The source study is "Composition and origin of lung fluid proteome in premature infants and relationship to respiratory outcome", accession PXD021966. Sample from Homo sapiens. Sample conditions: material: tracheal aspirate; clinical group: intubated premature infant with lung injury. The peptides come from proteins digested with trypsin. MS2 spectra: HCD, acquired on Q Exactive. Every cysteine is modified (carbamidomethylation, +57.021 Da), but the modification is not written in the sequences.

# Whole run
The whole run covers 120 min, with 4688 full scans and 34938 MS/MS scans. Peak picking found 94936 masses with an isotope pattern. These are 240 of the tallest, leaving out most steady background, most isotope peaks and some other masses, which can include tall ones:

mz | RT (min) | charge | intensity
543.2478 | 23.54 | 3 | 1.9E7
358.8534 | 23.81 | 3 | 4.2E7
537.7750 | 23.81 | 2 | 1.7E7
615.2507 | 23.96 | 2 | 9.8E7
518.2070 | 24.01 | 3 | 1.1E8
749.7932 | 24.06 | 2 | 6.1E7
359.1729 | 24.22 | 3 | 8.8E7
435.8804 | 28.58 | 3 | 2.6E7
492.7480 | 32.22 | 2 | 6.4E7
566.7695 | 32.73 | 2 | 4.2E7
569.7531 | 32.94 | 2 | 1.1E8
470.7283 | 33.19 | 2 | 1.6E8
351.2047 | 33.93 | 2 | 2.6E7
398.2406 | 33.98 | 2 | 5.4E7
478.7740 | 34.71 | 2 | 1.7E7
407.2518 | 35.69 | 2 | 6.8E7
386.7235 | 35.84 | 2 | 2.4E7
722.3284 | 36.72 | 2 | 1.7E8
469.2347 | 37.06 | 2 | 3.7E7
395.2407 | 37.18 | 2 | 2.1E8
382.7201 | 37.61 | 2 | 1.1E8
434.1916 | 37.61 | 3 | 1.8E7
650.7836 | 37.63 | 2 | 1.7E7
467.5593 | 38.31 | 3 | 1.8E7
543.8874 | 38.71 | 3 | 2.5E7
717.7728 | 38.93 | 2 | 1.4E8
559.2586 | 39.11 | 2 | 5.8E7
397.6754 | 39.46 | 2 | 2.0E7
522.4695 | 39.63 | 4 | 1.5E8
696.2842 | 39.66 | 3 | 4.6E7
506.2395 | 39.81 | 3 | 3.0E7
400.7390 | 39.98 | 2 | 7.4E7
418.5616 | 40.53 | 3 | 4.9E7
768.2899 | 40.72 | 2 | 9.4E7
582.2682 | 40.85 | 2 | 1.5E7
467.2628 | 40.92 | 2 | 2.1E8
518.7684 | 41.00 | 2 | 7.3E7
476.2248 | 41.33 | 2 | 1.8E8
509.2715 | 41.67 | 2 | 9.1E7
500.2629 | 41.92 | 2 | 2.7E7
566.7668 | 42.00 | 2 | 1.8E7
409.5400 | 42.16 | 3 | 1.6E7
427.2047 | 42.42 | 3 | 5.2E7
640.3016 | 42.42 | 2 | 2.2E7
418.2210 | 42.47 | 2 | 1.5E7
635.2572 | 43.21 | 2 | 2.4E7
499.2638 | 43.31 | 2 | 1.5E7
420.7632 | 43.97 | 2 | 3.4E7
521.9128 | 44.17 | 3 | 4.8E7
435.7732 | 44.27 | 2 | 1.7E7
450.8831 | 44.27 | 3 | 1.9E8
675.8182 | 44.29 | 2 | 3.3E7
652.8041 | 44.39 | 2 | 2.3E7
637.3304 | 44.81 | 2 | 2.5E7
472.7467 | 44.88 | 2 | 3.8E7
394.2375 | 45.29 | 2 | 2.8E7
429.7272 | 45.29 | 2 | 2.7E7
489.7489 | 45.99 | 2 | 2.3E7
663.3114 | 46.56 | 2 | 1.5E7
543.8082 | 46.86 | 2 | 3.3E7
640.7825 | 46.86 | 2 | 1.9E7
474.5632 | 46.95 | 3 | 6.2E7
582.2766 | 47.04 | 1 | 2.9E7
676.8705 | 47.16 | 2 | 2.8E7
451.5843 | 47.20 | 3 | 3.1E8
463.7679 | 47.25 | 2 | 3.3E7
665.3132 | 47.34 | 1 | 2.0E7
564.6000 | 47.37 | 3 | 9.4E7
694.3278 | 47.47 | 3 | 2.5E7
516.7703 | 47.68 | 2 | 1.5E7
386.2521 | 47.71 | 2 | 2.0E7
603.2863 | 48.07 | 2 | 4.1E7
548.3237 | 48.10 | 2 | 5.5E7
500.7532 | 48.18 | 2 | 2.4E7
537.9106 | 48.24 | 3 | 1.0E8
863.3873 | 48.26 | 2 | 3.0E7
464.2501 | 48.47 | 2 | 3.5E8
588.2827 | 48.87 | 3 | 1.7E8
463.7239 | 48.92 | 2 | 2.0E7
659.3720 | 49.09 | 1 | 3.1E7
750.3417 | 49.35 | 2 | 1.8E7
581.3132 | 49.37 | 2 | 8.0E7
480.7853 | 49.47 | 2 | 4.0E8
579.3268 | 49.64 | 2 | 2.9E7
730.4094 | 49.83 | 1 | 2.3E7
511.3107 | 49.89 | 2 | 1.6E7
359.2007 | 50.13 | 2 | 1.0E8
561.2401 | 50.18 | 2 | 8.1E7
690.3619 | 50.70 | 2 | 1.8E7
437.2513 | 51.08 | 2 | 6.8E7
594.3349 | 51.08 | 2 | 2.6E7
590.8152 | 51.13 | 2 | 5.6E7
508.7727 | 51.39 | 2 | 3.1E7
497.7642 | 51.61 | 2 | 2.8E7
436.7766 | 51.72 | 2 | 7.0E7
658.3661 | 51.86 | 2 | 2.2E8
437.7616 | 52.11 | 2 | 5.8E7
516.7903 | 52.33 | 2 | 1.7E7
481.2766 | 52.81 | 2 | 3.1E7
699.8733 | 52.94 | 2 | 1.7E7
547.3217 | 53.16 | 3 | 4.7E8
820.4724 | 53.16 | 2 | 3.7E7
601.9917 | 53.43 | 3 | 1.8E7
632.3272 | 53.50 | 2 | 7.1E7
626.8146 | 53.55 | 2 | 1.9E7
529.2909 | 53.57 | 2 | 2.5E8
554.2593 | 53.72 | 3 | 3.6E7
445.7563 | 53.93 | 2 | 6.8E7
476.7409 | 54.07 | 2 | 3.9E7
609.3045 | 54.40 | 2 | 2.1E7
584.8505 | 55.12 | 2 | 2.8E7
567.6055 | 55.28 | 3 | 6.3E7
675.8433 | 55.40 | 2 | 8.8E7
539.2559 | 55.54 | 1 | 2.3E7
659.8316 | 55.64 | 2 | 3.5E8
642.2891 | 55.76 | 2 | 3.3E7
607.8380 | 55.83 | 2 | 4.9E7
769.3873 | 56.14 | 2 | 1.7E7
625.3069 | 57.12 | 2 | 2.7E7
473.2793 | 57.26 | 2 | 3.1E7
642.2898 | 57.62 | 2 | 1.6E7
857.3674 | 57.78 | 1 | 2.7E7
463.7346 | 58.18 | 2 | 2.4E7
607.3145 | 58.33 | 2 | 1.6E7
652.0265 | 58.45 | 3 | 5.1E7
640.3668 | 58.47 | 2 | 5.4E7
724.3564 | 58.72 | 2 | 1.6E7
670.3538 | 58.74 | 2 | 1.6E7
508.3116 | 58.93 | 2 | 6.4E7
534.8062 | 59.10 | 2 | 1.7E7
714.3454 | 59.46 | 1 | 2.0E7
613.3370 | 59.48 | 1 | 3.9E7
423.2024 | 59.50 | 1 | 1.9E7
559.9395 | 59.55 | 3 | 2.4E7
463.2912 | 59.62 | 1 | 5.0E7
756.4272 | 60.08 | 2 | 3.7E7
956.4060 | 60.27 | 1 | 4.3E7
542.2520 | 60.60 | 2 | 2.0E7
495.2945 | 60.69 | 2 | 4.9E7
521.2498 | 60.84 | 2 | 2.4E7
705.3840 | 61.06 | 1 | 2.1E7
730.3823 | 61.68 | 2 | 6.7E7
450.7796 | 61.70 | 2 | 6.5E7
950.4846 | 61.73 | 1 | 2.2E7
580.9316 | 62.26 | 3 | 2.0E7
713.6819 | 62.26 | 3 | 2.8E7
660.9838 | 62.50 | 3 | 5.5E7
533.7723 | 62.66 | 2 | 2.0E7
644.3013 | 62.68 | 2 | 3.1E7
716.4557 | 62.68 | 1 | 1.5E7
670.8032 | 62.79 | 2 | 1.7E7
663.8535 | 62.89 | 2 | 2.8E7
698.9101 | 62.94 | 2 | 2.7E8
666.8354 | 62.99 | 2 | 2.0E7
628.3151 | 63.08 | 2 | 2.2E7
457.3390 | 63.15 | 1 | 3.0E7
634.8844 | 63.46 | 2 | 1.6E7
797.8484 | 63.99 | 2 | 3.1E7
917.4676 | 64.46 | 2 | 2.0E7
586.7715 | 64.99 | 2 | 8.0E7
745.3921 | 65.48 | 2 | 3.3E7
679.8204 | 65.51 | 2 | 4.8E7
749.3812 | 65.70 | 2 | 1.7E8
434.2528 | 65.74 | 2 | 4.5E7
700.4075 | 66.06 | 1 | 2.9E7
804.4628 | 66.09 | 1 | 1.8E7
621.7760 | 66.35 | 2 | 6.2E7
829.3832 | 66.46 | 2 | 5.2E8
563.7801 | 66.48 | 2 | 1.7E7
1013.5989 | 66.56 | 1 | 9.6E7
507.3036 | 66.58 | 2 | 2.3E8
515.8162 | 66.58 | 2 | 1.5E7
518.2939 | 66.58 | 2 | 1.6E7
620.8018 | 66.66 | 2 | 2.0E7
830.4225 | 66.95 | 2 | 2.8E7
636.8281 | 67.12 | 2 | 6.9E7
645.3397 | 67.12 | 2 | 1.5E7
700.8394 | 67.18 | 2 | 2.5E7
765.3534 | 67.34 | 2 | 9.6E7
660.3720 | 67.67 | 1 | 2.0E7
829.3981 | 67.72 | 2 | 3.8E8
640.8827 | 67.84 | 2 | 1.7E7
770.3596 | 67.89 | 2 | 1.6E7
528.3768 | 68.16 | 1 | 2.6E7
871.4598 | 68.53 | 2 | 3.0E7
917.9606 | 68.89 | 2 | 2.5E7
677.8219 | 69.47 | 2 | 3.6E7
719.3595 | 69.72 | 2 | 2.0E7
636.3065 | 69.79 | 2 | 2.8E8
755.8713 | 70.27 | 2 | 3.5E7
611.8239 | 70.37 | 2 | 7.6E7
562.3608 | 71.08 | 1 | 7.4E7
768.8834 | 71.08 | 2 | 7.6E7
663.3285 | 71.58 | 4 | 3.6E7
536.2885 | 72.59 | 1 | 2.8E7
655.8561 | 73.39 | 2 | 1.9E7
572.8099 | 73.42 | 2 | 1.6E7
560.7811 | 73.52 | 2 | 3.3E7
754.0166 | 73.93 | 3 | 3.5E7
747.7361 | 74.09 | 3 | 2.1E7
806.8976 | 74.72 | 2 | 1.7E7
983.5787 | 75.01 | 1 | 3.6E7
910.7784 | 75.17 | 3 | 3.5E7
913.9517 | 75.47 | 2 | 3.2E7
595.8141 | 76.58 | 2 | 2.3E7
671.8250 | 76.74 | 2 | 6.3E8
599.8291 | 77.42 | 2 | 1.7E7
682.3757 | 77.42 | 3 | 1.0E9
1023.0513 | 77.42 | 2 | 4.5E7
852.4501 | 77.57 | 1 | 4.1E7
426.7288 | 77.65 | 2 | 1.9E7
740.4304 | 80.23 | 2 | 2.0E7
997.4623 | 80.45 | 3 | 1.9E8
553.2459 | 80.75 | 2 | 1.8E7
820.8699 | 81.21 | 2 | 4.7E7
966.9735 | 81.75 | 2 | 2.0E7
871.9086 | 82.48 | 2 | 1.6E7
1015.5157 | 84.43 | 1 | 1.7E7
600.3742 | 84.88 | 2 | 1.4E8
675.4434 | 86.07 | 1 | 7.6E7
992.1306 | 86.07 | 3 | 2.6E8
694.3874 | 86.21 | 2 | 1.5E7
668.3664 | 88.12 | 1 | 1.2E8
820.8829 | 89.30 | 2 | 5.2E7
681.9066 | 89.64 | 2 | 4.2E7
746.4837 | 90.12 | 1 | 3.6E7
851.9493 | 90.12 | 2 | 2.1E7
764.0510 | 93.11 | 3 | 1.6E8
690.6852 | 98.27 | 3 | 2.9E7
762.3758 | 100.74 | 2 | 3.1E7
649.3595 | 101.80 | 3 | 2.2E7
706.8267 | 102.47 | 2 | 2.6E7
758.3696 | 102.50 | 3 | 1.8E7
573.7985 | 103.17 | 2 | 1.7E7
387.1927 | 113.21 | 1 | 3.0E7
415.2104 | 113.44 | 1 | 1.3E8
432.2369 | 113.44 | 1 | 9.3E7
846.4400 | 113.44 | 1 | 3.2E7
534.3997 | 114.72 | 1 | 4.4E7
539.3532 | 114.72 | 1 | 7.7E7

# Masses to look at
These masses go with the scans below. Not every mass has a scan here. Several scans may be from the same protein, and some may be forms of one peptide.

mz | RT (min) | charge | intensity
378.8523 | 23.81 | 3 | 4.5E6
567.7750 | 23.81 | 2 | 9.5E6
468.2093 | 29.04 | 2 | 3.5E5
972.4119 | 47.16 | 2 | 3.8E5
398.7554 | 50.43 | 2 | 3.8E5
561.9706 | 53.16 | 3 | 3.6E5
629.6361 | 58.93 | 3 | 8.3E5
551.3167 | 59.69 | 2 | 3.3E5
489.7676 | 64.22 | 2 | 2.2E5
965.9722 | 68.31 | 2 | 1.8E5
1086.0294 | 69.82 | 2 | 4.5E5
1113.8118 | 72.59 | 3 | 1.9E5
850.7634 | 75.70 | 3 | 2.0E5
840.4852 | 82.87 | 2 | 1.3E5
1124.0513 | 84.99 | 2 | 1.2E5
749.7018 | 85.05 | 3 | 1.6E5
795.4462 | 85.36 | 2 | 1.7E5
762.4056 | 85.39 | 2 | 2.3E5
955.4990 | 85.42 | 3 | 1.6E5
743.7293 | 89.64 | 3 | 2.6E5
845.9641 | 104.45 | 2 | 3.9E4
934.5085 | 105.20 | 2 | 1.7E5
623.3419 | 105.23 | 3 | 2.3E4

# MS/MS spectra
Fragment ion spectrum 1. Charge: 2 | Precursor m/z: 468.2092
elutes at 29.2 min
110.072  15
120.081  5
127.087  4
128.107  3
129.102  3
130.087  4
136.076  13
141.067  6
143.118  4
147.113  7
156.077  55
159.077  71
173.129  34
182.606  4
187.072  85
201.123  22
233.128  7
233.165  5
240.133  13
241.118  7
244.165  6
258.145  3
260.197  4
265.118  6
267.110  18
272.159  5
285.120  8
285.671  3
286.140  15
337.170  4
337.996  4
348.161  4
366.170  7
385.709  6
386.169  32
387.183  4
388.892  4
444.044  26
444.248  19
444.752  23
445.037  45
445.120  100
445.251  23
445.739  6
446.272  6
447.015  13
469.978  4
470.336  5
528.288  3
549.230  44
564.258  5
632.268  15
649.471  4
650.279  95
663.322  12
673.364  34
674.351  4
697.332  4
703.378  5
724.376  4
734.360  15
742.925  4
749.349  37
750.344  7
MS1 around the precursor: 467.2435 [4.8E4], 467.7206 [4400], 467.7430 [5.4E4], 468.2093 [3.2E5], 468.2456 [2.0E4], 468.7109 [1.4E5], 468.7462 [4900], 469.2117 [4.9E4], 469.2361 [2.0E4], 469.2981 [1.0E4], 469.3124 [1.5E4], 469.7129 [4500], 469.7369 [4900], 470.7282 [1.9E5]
Interpreted peaks:
* 156.077 = y1 +H
* 285.120 = y2 +E
* 386.169 = y3 +T
* 549.230 = y4 +Y
* 650.279 = y5 +T
* 749.349 = y6 +V
* 187.072 = b2 +DA
* 286.140 = b3 +V
* 267.110 = y2-H2O
* 632.268 = y5-H2O
* 366.170 = y6-H2O 2+
* 159.077 = a2
* 258.145 = a3
* 173.129 = internal-VT-CO
* 201.123 = internal-VT
* 265.118 = internal-TY
* 272.159 = internal-AVT
* 110.072 = H immonium
* 136.076 = Y immonium
Top candidate: DAVTYTEH
Conf.: confident
Close rivals: nothing close
Source protein: Histone H4 (H4C1, P62805)

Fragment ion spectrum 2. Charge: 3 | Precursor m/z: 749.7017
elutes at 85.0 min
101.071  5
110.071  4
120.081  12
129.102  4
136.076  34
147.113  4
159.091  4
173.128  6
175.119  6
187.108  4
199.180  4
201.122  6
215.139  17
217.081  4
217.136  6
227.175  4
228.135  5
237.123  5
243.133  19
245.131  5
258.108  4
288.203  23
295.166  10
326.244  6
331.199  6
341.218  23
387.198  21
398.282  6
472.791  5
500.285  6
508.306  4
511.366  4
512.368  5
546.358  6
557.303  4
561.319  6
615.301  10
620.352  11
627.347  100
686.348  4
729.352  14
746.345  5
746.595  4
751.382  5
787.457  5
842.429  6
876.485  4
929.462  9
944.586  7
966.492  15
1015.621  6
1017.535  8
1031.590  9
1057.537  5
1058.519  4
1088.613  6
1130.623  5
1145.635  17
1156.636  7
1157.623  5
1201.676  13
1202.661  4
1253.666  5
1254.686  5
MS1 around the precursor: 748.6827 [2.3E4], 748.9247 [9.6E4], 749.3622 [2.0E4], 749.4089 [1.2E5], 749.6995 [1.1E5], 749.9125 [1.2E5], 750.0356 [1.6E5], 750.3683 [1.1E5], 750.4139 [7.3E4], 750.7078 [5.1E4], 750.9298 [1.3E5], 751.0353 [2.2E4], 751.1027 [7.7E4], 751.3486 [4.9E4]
Interpreted peaks:
* 175.119 = y1 +R
* 387.198 = y3 +PD
* 500.285 = y4 +I
* 729.352 = y6 +ND
* 929.462 = y8 +SL
* 1057.537 = y9 +Q
* 217.081 = b2 +TD
* 615.301 = b6
* 842.429 = b8 +VQ
* 101.071 = Q immonium
* 136.076 = Y immonium
Top candidate: TDLDGLVQQGYQSLNDIPDR
Conf.: fairly confident
Close rivals: nothing close
Source protein: Prominin-1 (PROM1, O43490)

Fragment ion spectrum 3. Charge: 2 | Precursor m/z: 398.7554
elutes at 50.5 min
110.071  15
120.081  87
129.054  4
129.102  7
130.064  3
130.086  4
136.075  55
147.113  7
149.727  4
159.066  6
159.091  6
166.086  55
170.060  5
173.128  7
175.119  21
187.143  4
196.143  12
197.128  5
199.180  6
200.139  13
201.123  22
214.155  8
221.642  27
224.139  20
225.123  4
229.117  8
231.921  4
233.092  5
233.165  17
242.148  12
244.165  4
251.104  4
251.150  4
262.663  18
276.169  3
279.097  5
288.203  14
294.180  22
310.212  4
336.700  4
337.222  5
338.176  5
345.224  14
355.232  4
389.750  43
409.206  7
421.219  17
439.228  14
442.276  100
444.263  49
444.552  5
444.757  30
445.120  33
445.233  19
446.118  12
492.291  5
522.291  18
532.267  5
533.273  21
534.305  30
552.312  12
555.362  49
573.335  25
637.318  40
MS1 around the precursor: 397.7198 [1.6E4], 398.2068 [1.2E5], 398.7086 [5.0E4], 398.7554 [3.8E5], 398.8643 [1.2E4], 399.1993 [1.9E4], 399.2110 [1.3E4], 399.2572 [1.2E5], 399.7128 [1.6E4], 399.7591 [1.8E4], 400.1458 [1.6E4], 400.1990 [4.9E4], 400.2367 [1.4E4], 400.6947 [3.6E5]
Interpreted peaks:
* 175.119 = y1 +R
* 288.203 = y2 +I
* 345.224 = y3 +G
* 442.276 = y4 +P
* 221.642 = y4 2+
* 555.362 = y5 +L
* 242.148 = b2 +QL
* 355.232 = b3 +L
* 224.139 = b2-H2O
* 225.123 = b2-NH3
* 337.222 = b3-H2O
* 214.155 = a2
* 389.750 = prec-H2O 2+
Top candidate: QLLPGIR
Conf.: fairly confident
Close rivals: nothing close
Source protein: Adenosylhomocysteinase (AHCY, P23526)

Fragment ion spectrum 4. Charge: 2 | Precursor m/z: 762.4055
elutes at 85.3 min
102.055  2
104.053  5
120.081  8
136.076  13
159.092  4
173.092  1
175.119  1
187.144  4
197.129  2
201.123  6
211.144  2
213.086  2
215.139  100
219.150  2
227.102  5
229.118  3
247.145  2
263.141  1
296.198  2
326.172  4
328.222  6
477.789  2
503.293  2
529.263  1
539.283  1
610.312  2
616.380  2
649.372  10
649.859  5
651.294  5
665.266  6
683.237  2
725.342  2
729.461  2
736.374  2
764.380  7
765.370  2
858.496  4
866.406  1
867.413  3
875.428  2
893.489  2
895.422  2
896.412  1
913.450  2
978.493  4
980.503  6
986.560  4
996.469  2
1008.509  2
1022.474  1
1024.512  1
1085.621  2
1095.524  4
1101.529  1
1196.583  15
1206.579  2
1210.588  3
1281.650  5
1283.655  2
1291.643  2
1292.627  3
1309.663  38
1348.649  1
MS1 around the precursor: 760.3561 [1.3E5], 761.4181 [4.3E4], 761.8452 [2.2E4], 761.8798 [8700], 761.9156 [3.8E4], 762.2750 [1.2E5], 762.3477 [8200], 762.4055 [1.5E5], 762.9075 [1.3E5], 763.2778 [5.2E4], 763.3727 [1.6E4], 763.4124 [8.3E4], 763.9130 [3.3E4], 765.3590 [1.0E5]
Interpreted peaks:
* 328.222 = y3 +LPV
* 978.493 = y9
* 1210.588 = y11 +TM
* 215.139 = b2 +LT
* 893.489 = b8
* 1008.509 = b9 +D
* 1196.583 = b11 +GM
* 1309.663 = b12 +L
* 197.129 = b2-H2O
* 296.198 = b3-H2O
* 1291.643 = b12-H2O
* 187.144 = a2
* 201.123 = internal-TV
* 211.144 = internal-LP
* 229.118 = internal-ID
* 651.294 = internal-PHIDGM
* 104.053 = M immonium
Top candidate: LTVTMPHIDGMLPV
Conf.: confident
Close rivals: nothing close
Source protein: FRAS1-related extracellular matrix protein 2 (FREM2, Q5SZK8)

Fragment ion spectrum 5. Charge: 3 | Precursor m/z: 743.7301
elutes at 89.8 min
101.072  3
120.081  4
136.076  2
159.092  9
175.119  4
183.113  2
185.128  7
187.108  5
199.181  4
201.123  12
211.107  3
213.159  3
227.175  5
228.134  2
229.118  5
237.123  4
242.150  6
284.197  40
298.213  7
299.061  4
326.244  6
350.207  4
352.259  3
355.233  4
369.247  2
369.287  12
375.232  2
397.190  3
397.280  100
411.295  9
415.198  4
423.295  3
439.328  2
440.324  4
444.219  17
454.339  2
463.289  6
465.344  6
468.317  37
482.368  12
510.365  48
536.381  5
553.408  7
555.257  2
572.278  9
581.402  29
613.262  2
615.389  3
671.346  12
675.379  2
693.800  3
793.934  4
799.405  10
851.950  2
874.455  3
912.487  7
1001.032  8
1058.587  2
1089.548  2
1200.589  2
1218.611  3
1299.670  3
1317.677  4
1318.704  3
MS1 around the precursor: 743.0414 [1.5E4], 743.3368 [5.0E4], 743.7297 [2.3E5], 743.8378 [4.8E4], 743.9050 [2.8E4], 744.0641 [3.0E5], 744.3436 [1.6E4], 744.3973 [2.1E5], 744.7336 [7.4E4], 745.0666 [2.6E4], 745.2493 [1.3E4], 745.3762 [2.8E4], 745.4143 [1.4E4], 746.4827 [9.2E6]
Interpreted peaks:
* 175.119 = y1 +R
* 444.219 = y4 +PGD
* 572.278 = y5 +Q
* 671.346 = y6 +V
* 799.405 = y7 +Q
* 912.487 = y8 +L
* 793.934 = y14 2+
* 1001.032 = y17 2+ +WLD
* 229.118 = b2 +EV
* 415.198 = b3 +W
* 1218.611 = b10
* 1317.677 = b11 +V
* 555.257 = y5-NH3
* 211.107 = b2-H2O
* 397.190 = b3-H2O
* 1299.670 = b11-H2O
* 201.123 = a2
* 326.244 = internal-LVL
* 675.379 = internal-PLHDLV
* 101.072 = Q immonium
* 159.092 = W immonium
Top candidate: EVWLDPLHDLVLQVQPGDR
Conf.: confident
Close rivals: nothing close
Source protein: FRAS1-related extracellular matrix protein 2 (FREM2, Q5SZK8)

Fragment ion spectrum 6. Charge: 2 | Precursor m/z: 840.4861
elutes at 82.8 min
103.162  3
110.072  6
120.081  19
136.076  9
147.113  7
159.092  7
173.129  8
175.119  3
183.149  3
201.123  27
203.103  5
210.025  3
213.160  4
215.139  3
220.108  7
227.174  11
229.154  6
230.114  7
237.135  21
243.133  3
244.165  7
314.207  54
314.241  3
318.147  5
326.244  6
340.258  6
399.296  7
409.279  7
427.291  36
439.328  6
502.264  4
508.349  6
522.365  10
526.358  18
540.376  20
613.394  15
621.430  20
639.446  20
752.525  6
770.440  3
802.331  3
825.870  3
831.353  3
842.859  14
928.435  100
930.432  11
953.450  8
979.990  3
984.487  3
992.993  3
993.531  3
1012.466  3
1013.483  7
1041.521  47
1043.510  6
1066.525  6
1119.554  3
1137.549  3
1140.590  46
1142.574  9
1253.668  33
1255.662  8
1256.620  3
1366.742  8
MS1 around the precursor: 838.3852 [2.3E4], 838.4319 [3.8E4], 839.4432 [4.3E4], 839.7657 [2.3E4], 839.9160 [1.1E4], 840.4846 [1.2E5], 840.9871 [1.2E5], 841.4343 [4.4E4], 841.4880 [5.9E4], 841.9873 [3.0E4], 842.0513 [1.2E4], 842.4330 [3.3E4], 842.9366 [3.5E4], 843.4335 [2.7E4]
Interpreted peaks:
* 175.119 = y1 +R
* 502.264 = y4 +ETP
* 928.435 = y8
* 1041.521 = y9 +I
* 1140.590 = y10 +V
* 1253.668 = y11 +I
* 1366.742 = y12 +I
* 201.123 = b2 +TV
* 314.207 = b3 +L
* 427.291 = b4 +I
* 540.376 = b5 +I
* 639.446 = b6 +V
* 752.525 = b7 +I
* 409.279 = b4-H2O
* 522.365 = b5-H2O
* 621.430 = b6-H2O
* 173.129 = a2
* 399.296 = a4
* 213.160 = internal-VL
* 227.174 = internal-LI
* 326.244 = internal-VLI
* 340.258 = internal-LII
* 439.328 = internal-VLII
Top candidate: TVLIIVIPVDDETPR
Conf.: confident
Close rivals: nothing close
Source protein: FRAS1-related extracellular matrix protein 2 (FREM2, Q5SZK8)

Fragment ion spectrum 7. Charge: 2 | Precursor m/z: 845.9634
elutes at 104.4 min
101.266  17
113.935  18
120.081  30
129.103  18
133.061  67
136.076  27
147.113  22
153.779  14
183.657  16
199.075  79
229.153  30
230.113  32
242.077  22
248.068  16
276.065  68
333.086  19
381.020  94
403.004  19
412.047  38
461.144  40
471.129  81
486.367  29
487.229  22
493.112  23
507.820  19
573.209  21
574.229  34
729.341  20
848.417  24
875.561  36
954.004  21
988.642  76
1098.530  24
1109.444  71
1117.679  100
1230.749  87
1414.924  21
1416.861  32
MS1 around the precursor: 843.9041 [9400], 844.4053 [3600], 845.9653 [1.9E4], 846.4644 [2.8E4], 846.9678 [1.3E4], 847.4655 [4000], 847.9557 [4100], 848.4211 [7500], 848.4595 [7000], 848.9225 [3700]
Interpreted peaks:
* 147.113 = y1 +K
* 486.367 = y4 +LLL
* 875.561 = y7 +LEF
* 988.642 = y8 +I
* 1117.679 = y9 +E
* 276.065 = b2 +DC
* 333.086 = b3 +G
* 461.144 = b4 +Q
* 574.229 = b5 +L
* 129.103 = y1-H2O
* 248.068 = a2
* 120.081 = F immonium
Top candidate: DCGQLEILEFLLLK
Conf.: confident
Close rivals: nothing close
Source protein: Myotrophin (MTPN, P58546)

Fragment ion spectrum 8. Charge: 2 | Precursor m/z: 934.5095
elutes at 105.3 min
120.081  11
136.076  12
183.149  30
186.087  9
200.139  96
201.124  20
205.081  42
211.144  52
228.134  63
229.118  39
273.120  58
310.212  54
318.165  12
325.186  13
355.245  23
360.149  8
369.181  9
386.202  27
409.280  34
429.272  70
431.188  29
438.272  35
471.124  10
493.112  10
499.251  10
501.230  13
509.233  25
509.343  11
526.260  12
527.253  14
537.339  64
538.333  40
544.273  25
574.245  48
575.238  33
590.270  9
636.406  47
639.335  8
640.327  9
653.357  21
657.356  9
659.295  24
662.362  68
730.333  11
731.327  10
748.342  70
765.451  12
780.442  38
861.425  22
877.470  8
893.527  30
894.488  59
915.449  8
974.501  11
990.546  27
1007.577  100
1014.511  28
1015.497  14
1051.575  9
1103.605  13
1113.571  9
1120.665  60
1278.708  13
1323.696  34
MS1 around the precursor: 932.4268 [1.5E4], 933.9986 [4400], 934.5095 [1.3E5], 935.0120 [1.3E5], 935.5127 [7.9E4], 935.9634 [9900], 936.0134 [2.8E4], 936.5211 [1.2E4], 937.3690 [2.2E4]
Interpreted peaks:
* 205.081 = y2 +DA
* 318.165 = y3 +L
* 590.270 = y6 +SNA
* 748.342 = y8 +GT
* 861.425 = y9 +L
* 974.501 = y10 +L
* 228.134 = b2 +NL
* 325.186 = b3 +P
* 438.272 = b4 +L
* 537.339 = b5 +V
* 636.406 = b6 +V
* 765.451 = b7 +E
* 894.488 = b8 +E
* 1007.577 = b9 +L
* 1120.665 = b10 +L
* 1278.708 = b12 +GT
* 730.333 = y8-H2O
* 731.327 = y8-NH3
* 877.470 = b8-NH3
* 990.546 = b9-NH3
* 200.139 = a2
* 509.343 = a5
* 183.149 = internal-LP-CO
* 186.087 = internal-NA
* 201.124 = internal-VE-CO
* 211.144 = internal-LP
* 229.118 = internal-VE
* 273.120 = internal-SNA
* 310.212 = internal-PLV
* 360.149 = internal-GTSN
* 386.202 = internal-SNAL
* 409.280 = internal-PLVV
Top candidate: NLPLVVEELLGTSNALDA
Conf.: confident
Close rivals: nothing close
Source protein: FRAS1-related extracellular matrix protein 2 (FREM2, Q5SZK8)

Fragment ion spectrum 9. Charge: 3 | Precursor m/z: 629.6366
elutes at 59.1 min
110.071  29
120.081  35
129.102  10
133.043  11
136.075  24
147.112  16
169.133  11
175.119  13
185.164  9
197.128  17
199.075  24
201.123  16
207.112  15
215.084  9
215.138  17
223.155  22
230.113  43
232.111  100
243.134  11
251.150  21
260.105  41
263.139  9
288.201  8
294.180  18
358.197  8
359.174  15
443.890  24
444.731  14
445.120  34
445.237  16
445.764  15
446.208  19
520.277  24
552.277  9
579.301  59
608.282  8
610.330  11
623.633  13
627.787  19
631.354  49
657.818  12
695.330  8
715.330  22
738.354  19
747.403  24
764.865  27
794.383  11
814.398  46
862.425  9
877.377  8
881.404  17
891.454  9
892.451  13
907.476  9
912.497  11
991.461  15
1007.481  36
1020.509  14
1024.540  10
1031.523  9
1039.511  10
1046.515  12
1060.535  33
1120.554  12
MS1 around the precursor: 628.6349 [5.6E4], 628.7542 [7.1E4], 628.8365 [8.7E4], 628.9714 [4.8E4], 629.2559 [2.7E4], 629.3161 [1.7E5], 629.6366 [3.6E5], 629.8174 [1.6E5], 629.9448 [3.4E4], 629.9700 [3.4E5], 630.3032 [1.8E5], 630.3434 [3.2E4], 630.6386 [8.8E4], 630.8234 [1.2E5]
Interpreted peaks:
* 147.112 = y1 +K
* 294.180 = y2 +F
* 747.403 = y6
* 862.425 = y7 +D
* 991.461 = y8 +E
* 608.282 = y10 2+ +SH
* 657.818 = y11 2+ +V
* 715.330 = y12 2+ +D
* 764.865 = y13 2+ +V
* 814.398 = y14 2+ +V
* 260.105 = b2 +CV
* 359.174 = b3 +V
* 129.102 = y1-H2O
* 133.043 = a1
* 232.111 = a2
* 623.633 = prec-H2O 3+
* 110.071 = H immonium
* 120.081 = F immonium
Top candidate: CVVVDVSHEDPEVQFK
Conf.: confident
Close rivals: nothing close
Source protein: Immunoglobulin heavy constant gamma 3 (IGHG3, P01860)

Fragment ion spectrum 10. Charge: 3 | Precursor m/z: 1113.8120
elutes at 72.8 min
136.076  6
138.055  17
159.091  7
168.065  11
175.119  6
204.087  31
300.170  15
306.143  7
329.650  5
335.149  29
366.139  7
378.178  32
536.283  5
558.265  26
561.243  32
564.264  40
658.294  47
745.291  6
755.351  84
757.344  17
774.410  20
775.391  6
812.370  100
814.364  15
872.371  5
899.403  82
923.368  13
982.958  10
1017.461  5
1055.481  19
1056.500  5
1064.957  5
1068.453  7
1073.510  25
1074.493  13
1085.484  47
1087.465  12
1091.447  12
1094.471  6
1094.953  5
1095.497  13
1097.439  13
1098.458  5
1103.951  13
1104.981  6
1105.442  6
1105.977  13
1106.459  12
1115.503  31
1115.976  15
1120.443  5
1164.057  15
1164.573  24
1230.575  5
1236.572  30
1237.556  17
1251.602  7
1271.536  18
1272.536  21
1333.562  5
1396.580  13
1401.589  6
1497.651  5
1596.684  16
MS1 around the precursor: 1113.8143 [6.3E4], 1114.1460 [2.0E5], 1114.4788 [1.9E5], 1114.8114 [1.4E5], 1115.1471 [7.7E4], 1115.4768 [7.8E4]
Interpreted peaks:
* 175.119 = y1 +R
* 335.149 = y2 +C
* 561.243 = y4 +PE
* 658.294 = y5 +P
* 329.650 = y5 2+
* 755.351 = y6 +P
* 378.178 = y6 2+
* 812.370 = y7 +G
* 899.403 = y8 +S
* 1085.484 = y9 +W
* 1271.536 = y11 +GE
* 306.143 = b3 +GFT
* 1073.510 = b10
* 1236.572 = b11 +Y
* 1497.651 = b13 +CT
* 1068.453 = y9-NH3
* 136.076 = Y immonium
* 159.091 = W immonium
* 1272.536 = y11 M+1
Top candidate: GFTMIGEHSIYCTVNNDEGEWSGPPPECR
Conf.: confident
Close rivals: nothing close
Source protein: Complement decay-accelerating factor (CD55, P08174)

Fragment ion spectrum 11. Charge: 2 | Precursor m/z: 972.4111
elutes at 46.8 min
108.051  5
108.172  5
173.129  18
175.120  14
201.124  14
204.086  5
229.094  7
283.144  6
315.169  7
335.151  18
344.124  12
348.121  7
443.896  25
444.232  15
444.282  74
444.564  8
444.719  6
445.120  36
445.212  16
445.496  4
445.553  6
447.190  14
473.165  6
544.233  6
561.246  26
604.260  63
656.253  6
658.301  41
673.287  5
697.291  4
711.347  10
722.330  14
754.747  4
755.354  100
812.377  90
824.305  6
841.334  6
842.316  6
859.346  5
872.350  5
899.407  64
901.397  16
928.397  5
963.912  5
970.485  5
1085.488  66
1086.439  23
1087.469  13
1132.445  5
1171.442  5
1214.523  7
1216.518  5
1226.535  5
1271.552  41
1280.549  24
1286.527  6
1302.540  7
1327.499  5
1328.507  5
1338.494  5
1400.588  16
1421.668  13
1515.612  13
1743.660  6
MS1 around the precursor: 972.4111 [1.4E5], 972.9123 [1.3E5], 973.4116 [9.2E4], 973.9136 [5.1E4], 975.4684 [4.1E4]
Against scan 10, this peptide measures about 1395.61 Da lighter. Recurring here: scan 10's y2, y4, y5, y6, y7, y8, y9 and y11.
Interpreted peaks:
* 175.120 = y1 +R
* 335.151 = y2 +C
* 561.246 = y4 +PE
* 658.301 = y5 +P
* 755.354 = y6 +P
* 812.377 = y7 +G
* 899.407 = y8 +S
* 1085.488 = y9 +W
* 1214.523 = y10 +E
* 1271.552 = y11 +G
* 1400.588 = y12 +E
* 1515.612 = y13 +D
* 872.350 = y15 2+ +NN
* 201.124 = b2 +TV
* 315.169 = b3 +N
* 544.233 = b5 +ND
* 673.287 = b6 +E
* 859.346 = b8 +GE
* 1132.445 = b10 +WS
* 1286.527 = b12 +GP
* 656.253 = b6-NH3
* 841.334 = b8-H2O
* 842.316 = b8-NH3
* 173.129 = a2
* 963.912 = prec-NH3 2+
* 229.094 = internal-NN
* 344.124 = internal-NND
* 473.165 = internal-NNDE
Top candidate: TVNNDEGEWSGPPPECR
Conf.: confident
Close rivals: nothing close
Source protein: Complement decay-accelerating factor (CD55, P08174)

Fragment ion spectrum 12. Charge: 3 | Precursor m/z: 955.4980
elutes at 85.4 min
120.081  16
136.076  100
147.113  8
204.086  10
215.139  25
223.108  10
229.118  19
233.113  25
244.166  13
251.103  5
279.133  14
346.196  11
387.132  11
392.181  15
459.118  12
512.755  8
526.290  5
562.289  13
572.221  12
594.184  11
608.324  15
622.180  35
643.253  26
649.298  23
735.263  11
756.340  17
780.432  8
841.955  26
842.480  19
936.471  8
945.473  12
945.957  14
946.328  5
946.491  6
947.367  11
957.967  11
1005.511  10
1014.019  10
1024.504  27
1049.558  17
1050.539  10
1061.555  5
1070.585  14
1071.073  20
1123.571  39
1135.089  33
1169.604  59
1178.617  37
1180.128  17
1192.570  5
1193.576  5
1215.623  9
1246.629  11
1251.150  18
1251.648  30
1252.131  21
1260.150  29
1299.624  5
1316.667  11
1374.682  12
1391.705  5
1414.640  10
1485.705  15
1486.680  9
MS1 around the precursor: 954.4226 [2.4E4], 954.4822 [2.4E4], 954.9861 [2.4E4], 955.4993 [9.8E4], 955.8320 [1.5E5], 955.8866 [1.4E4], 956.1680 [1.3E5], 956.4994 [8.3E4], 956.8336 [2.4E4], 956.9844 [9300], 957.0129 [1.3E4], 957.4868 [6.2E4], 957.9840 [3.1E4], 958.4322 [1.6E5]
Interpreted peaks:
* 233.113 = y2 +DV
* 346.196 = y3 +L
* 780.432 = b7
* 1024.504 = b9 +DE
* 512.755 = b9 2+
* 1123.571 = b10 +V
* 562.289 = b10 2+
* 1014.019 = b19 2+
* 1070.585 = b20 2+ +L
* 1135.089 = b21 2+ +E
* 1178.617 = b22 2+ +S
* 1260.150 = b23 2+ +Y
* 1316.667 = b24 2+ +L
* 1374.682 = y25-NH3 2+
* 1005.511 = b19-NH3 2+
* 1061.555 = b20-H2O 2+
* 1169.604 = b22-H2O 2+
* 1251.150 = b23-H2O 2+
* 215.139 = internal-TL
* 223.108 = internal-SY-CO
* 229.118 = internal-EV
* 251.103 = internal-SY
* 392.181 = internal-YLD
* 136.076 = Y immonium
* 1251.648 = b23-H2O 2+ M+1
Top candidate: VNVRPVDDEVPILSHPTGTLESYLDV
Conf.: fairly confident
Close rivals: nothing close
Source protein: FRAS1-related extracellular matrix protein 2 (FREM2, Q5SZK8)

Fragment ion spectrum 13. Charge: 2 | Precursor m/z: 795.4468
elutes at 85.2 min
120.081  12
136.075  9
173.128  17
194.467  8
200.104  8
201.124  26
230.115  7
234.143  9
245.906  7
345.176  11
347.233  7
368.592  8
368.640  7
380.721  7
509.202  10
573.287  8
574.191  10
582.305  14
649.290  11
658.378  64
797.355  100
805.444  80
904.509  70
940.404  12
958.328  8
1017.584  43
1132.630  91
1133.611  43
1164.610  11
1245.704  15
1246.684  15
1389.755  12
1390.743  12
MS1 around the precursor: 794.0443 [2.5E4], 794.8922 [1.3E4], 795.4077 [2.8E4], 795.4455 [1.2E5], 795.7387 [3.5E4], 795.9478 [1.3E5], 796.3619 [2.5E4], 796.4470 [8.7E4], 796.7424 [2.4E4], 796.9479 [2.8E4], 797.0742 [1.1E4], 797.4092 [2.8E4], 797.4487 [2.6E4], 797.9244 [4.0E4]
Interpreted peaks:
* 234.143 = y2 +SK
* 347.233 = y3 +I
* 658.378 = y6 +PDV
* 805.444 = y7 +F
* 904.509 = y8 +V
* 1017.584 = y9 +I
* 1132.630 = y10 +D
* 1245.704 = y11 +I
* 1389.755 = y13 +GS
* 201.124 = b2 +SI
* 345.176 = b4 +GS
* 573.287 = b6 +ID
* 173.128 = a2
* 120.081 = F immonium
Top candidate: SIGSIDIVFPDVISK
Conf.: confident
Close rivals: nothing close
Source protein: FRAS1-related extracellular matrix protein 2 (FREM2, Q5SZK8)

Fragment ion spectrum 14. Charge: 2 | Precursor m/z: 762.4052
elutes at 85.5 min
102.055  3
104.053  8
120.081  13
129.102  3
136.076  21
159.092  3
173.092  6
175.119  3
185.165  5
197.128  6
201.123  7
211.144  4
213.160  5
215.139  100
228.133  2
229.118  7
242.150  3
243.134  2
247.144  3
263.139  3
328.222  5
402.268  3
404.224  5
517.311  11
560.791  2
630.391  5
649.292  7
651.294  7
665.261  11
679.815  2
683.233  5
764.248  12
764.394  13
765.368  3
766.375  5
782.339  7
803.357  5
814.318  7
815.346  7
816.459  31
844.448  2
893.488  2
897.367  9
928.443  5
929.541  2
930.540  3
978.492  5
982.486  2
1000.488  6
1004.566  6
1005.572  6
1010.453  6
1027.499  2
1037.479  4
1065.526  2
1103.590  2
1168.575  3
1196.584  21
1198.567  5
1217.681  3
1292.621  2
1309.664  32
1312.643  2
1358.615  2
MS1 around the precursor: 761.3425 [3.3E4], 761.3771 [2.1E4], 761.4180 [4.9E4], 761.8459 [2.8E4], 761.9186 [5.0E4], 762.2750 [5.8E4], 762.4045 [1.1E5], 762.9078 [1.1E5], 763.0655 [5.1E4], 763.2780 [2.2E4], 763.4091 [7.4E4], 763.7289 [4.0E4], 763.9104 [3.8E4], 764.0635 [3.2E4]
The same precursor as scan 4 and at about the same time. Recurring here: scan 4's b2, b8, b11, b12 and y3.
Interpreted peaks:
* 328.222 = y3 +LPV
* 215.139 = b2 +LT
* 893.488 = b8
* 1065.526 = b10 +DG
* 1196.584 = b11 +M
* 1309.664 = b12 +L
* 197.128 = b2-H2O
* 1168.575 = a11
* 651.294 = internal-PHIDGM
* 104.053 = M immonium
Top candidate: LTVTMPHIDGMLPV
Conf.: leaning
Close rivals: nothing close
Source protein: FRAS1-related extracellular matrix protein 2 (FREM2, Q5SZK8), if the peptide is right

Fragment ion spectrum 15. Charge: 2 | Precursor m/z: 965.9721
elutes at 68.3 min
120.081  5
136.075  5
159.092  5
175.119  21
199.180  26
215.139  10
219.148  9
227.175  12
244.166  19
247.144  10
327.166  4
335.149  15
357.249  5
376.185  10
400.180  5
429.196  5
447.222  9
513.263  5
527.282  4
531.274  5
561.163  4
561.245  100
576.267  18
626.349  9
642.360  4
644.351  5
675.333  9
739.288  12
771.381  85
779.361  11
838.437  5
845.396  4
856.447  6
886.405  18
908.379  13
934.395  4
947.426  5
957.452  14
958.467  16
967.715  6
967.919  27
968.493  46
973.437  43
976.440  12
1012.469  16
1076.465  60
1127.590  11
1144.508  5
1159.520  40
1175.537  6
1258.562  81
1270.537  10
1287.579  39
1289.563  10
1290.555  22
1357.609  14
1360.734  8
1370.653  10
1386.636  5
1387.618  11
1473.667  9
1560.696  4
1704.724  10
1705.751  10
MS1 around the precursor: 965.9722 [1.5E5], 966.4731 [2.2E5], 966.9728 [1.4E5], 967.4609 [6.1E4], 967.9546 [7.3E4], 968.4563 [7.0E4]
Interpreted peaks:
* 175.119 = y1 +R
* 335.149 = y2 +C
* 561.245 = y4 +PE
* 771.381 = y6 +PL
* 886.405 = y7 +D
* 973.437 = y8 +S
* 1159.520 = y9 +W
* 1287.579 = y10 +Q
* 1386.636 = y11 +V
* 1473.667 = y12 +S
* 1560.696 = y13 +S
* 227.175 = b2 +LI
* 1270.537 = y10-NH3
* 527.282 = b6-H2O
* 626.349 = b7-H2O
* 199.180 = a2
* 957.452 = prec-NH3 2+
* 159.092 = W immonium
Top candidate: LISGSSVQWSDPLPECR
Conf.: confident
Close rivals: nothing close
Source protein: Complement decay-accelerating factor (CD55, P08174)

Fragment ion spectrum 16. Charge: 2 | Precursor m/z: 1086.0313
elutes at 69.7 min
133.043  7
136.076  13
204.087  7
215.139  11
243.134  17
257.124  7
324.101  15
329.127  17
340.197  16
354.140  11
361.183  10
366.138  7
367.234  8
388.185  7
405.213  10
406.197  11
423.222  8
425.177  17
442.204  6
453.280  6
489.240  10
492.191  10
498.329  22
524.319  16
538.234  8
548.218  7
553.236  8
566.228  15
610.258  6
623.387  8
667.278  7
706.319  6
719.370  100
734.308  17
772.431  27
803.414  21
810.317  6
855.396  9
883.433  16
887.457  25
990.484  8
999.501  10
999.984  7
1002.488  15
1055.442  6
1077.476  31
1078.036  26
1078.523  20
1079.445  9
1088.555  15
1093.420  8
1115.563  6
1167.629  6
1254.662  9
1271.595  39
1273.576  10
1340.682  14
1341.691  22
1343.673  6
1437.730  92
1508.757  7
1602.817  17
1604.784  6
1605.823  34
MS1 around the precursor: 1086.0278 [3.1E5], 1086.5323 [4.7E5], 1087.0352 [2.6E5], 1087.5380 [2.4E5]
Interpreted peaks:
* 361.183 = y3 +GER
* 489.240 = y4 +Q
* 772.431 = y7 +GII
* 887.457 = y8 +N[Deamidated]
* 1002.488 = y9 +D
* 1115.563 = y10 +I
* 1340.682 = y12 +PQ
* 1437.730 = y13 +P
* 719.370 = y13 2+
* 1508.757 = y14 +A
* 1605.823 = y15 +P
* 803.414 = y15 2+
* 883.433 = y16 2+ +C
* 243.134 = b2 +EI
* 406.197 = b3 +Y
* 566.228 = b4 +C
* 388.185 = b3-H2O
* 548.218 = b4-H2O
* 215.139 = a2
* 538.234 = a4
* 324.101 = internal-YC
* 329.127 = internal-CPA
* 492.191 = internal-YCPA
* 133.043 = C(cam) immonium
* 136.076 = Y immonium
* 1341.691 = y12 M+1
Top candidate: EIYCPAPPQIDN[Deamidated]GIIQGER
Conf.: confident
Close rivals: nothing close
Source protein: Complement decay-accelerating factor (CD55, P08174)

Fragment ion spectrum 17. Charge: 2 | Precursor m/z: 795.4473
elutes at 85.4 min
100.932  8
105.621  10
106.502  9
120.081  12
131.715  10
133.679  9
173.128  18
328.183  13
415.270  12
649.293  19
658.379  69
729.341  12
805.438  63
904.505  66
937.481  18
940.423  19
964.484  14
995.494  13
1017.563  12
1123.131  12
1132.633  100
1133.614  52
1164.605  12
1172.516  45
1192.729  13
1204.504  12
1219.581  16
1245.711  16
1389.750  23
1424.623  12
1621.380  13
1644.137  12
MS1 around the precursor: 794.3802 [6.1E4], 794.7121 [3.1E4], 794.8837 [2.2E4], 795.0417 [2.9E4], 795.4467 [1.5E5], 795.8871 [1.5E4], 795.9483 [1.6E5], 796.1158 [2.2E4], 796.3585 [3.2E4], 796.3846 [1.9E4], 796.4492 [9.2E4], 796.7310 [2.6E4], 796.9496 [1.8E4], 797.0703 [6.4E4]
The same precursor as scan 13 and at about the same time. Recurring here: scan 13's y6, y7, y8, y10, y11 and y13.
Interpreted peaks:
* 658.379 = y6
* 805.438 = y7 +F
* 904.505 = y8 +V
* 1132.633 = y10 +DI
* 1245.711 = y11 +I
* 1389.750 = y13 +GS
* 173.128 = a2
* 328.183 = internal-DIV
* 120.081 = F immonium
Top candidate: SIGSIDIVFPDVISK
Conf.: fairly confident
Close rivals: nothing close
Source protein: FRAS1-related extracellular matrix protein 2 (FREM2, Q5SZK8)

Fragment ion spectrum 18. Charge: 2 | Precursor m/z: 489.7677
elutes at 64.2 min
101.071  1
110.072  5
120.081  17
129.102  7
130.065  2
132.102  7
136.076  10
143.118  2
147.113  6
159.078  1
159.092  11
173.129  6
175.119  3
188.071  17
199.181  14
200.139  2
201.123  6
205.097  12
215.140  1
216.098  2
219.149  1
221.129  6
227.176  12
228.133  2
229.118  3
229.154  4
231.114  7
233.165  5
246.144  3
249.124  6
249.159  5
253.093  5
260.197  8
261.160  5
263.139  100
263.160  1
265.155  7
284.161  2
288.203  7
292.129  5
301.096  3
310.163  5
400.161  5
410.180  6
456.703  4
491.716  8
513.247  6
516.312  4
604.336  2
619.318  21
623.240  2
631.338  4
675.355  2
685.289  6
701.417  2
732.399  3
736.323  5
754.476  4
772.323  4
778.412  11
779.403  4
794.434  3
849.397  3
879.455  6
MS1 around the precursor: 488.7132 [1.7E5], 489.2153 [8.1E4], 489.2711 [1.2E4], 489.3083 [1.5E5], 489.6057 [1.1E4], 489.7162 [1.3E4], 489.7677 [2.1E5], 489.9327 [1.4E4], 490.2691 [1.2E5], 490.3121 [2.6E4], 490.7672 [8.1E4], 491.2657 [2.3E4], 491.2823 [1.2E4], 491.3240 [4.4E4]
Interpreted peaks:
* 175.119 = y1 +R
* 288.203 = y2 +I
* 516.312 = y4 +LD
* 631.338 = y5 +D
* 778.412 = y6 +F
* 879.455 = y7 +T
* 201.123 = b2 +VT
* 173.129 = a2
* 120.081 = F immonium
Top candidate: VTFDLDIR
Conf.: fairly confident
Close rivals: nothing close
Source protein: FRAS1-related extracellular matrix protein 2 (FREM2, Q5SZK8)

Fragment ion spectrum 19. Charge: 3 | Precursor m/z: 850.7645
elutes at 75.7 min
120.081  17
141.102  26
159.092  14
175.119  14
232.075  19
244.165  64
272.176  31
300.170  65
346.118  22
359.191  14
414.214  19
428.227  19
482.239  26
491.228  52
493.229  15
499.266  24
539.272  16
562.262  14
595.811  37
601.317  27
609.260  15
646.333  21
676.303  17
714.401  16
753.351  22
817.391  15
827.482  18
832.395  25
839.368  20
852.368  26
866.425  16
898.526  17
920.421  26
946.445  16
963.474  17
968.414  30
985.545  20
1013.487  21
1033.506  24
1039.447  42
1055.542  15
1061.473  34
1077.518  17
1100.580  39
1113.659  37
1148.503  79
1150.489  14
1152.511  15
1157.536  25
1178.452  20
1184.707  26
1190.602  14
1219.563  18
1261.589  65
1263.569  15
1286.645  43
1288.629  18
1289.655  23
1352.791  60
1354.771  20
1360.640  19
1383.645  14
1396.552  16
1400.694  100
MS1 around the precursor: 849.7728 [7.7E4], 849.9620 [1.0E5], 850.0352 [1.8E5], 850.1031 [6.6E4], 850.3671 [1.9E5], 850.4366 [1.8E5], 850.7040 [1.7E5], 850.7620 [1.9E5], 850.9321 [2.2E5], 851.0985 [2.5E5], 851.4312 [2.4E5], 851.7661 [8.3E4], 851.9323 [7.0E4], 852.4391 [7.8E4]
Interpreted peaks:
* 175.119 = y1 +R
* 817.391 = y7
* 946.445 = y8 +E
* 1061.473 = y9 +D
* 1148.503 = y10 +S
* 1261.589 = y11 +I
* 1360.640 = y12 +V
* 963.474 = b11
* 1077.518 = b12 +N
* 1190.602 = b13 +L
* 1289.655 = b14 +V
Top candidate: PLTGPAGSGPQNLVISDEDDLEAVR
Conf.: fairly confident
Close rivals: nothing close
Source protein: FRAS1-related extracellular matrix protein 2 (FREM2, Q5SZK8)

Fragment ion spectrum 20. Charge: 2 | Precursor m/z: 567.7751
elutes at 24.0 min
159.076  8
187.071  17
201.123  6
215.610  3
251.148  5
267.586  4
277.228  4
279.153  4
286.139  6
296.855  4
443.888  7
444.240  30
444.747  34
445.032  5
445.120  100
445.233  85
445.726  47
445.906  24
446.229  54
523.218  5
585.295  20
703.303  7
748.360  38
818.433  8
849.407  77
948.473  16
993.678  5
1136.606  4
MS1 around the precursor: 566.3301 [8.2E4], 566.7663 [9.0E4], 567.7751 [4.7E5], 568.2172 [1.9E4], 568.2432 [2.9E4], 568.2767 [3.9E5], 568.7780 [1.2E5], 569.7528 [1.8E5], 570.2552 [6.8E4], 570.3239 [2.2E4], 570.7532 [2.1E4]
Against scan 1, the neutral mass is about 199.13 Da heavier. Recurring here: scan 1's b2 and b3. Shifted by that mass: that scan's y3 to 585.295 (y5 here), y4 to 748.360 (y6 here), y5 to 849.407 (y7 here), y6 to 948.473 (y8 here).
Interpreted peaks:
* 585.295 = y5
* 748.360 = y6 +Y
* 849.407 = y7 +T
* 948.473 = y8 +V
* 187.071 = b2 +DA
* 286.139 = b3 +V
* 201.123 = y2-NH3
* 159.076 = a2
Top candidate: DAVTYTEHAK
Conf.: fairly confident
Close rivals: nothing close
Source protein: Histone H4 (H4C1, P62805)

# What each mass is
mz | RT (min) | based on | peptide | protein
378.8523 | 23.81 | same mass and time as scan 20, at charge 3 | DAVTYTEHAK | H4C1
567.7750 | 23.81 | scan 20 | DAVTYTEHAK | H4C1
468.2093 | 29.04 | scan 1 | DAVTYTEH | H4C1
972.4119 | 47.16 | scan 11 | TVNNDEGEWSGPPPECR | CD55
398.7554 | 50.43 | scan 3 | QLLPGIR | AHCY
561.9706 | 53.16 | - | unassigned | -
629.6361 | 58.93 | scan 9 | CVVVDVSHEDPEVQFK | IGHG3
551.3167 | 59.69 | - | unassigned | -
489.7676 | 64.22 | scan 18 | VTFDLDIR | FREM2
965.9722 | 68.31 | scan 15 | LISGSSVQWSDPLPECR | CD55
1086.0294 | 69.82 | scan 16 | EIYCPAPPQIDN[Deamidated]GIIQGER | CD55
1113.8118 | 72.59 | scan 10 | GFTMIGEHSIYCTVNNDEGEWSGPPPECR | CD55
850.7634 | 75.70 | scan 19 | PLTGPAGSGPQNLVISDEDDLEAVR | FREM2
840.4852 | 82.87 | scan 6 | TVLIIVIPVDDETPR | FREM2
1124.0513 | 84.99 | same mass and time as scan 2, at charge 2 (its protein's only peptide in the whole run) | TDLDGLVQQGYQSLNDIPDR | PROM1 (rests on one peptide)
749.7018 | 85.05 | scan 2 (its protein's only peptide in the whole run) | TDLDGLVQQGYQSLNDIPDR | PROM1 (rests on one peptide)
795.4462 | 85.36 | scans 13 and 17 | SIGSIDIVFPDVISK | FREM2
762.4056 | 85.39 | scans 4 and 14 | LTVTMPHIDGMLPV | FREM2
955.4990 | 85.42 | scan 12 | VNVRPVDDEVPILSHPTGTLESYLDV | FREM2
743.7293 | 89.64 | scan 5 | EVWLDPLHDLVLQVQPGDR | FREM2
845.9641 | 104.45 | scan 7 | DCGQLEILEFLLLK | MTPN
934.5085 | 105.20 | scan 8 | NLPLVVEELLGTSNALDA | FREM2
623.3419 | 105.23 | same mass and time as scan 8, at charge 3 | NLPLVVEELLGTSNALDA | FREM2

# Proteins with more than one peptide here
- Scans 1 and 20: 2 peptides of Histone H4 (H4C1, P62805). These scans cover residues 69-78 of its 103 residues.
- Scans 4, 5, 6, 8, 12, 13, 17, 18 and 19: 8 peptides of FRAS1-related extracellular matrix protein 2 (FREM2, Q5SZK8). These scans cover residues 86-104, 185-202, 456-480, 931-956, 1291-1305, 1413-1427, 2542-2555 and 2838-2845 of its 3169 residues. Scan 14 may belong here too.
- Scans 10, 11, 15 and 16: 4 peptides of Complement decay-accelerating factor (CD55, P08174). These scans cover residues 205-240 and 256-284 of its 381 residues.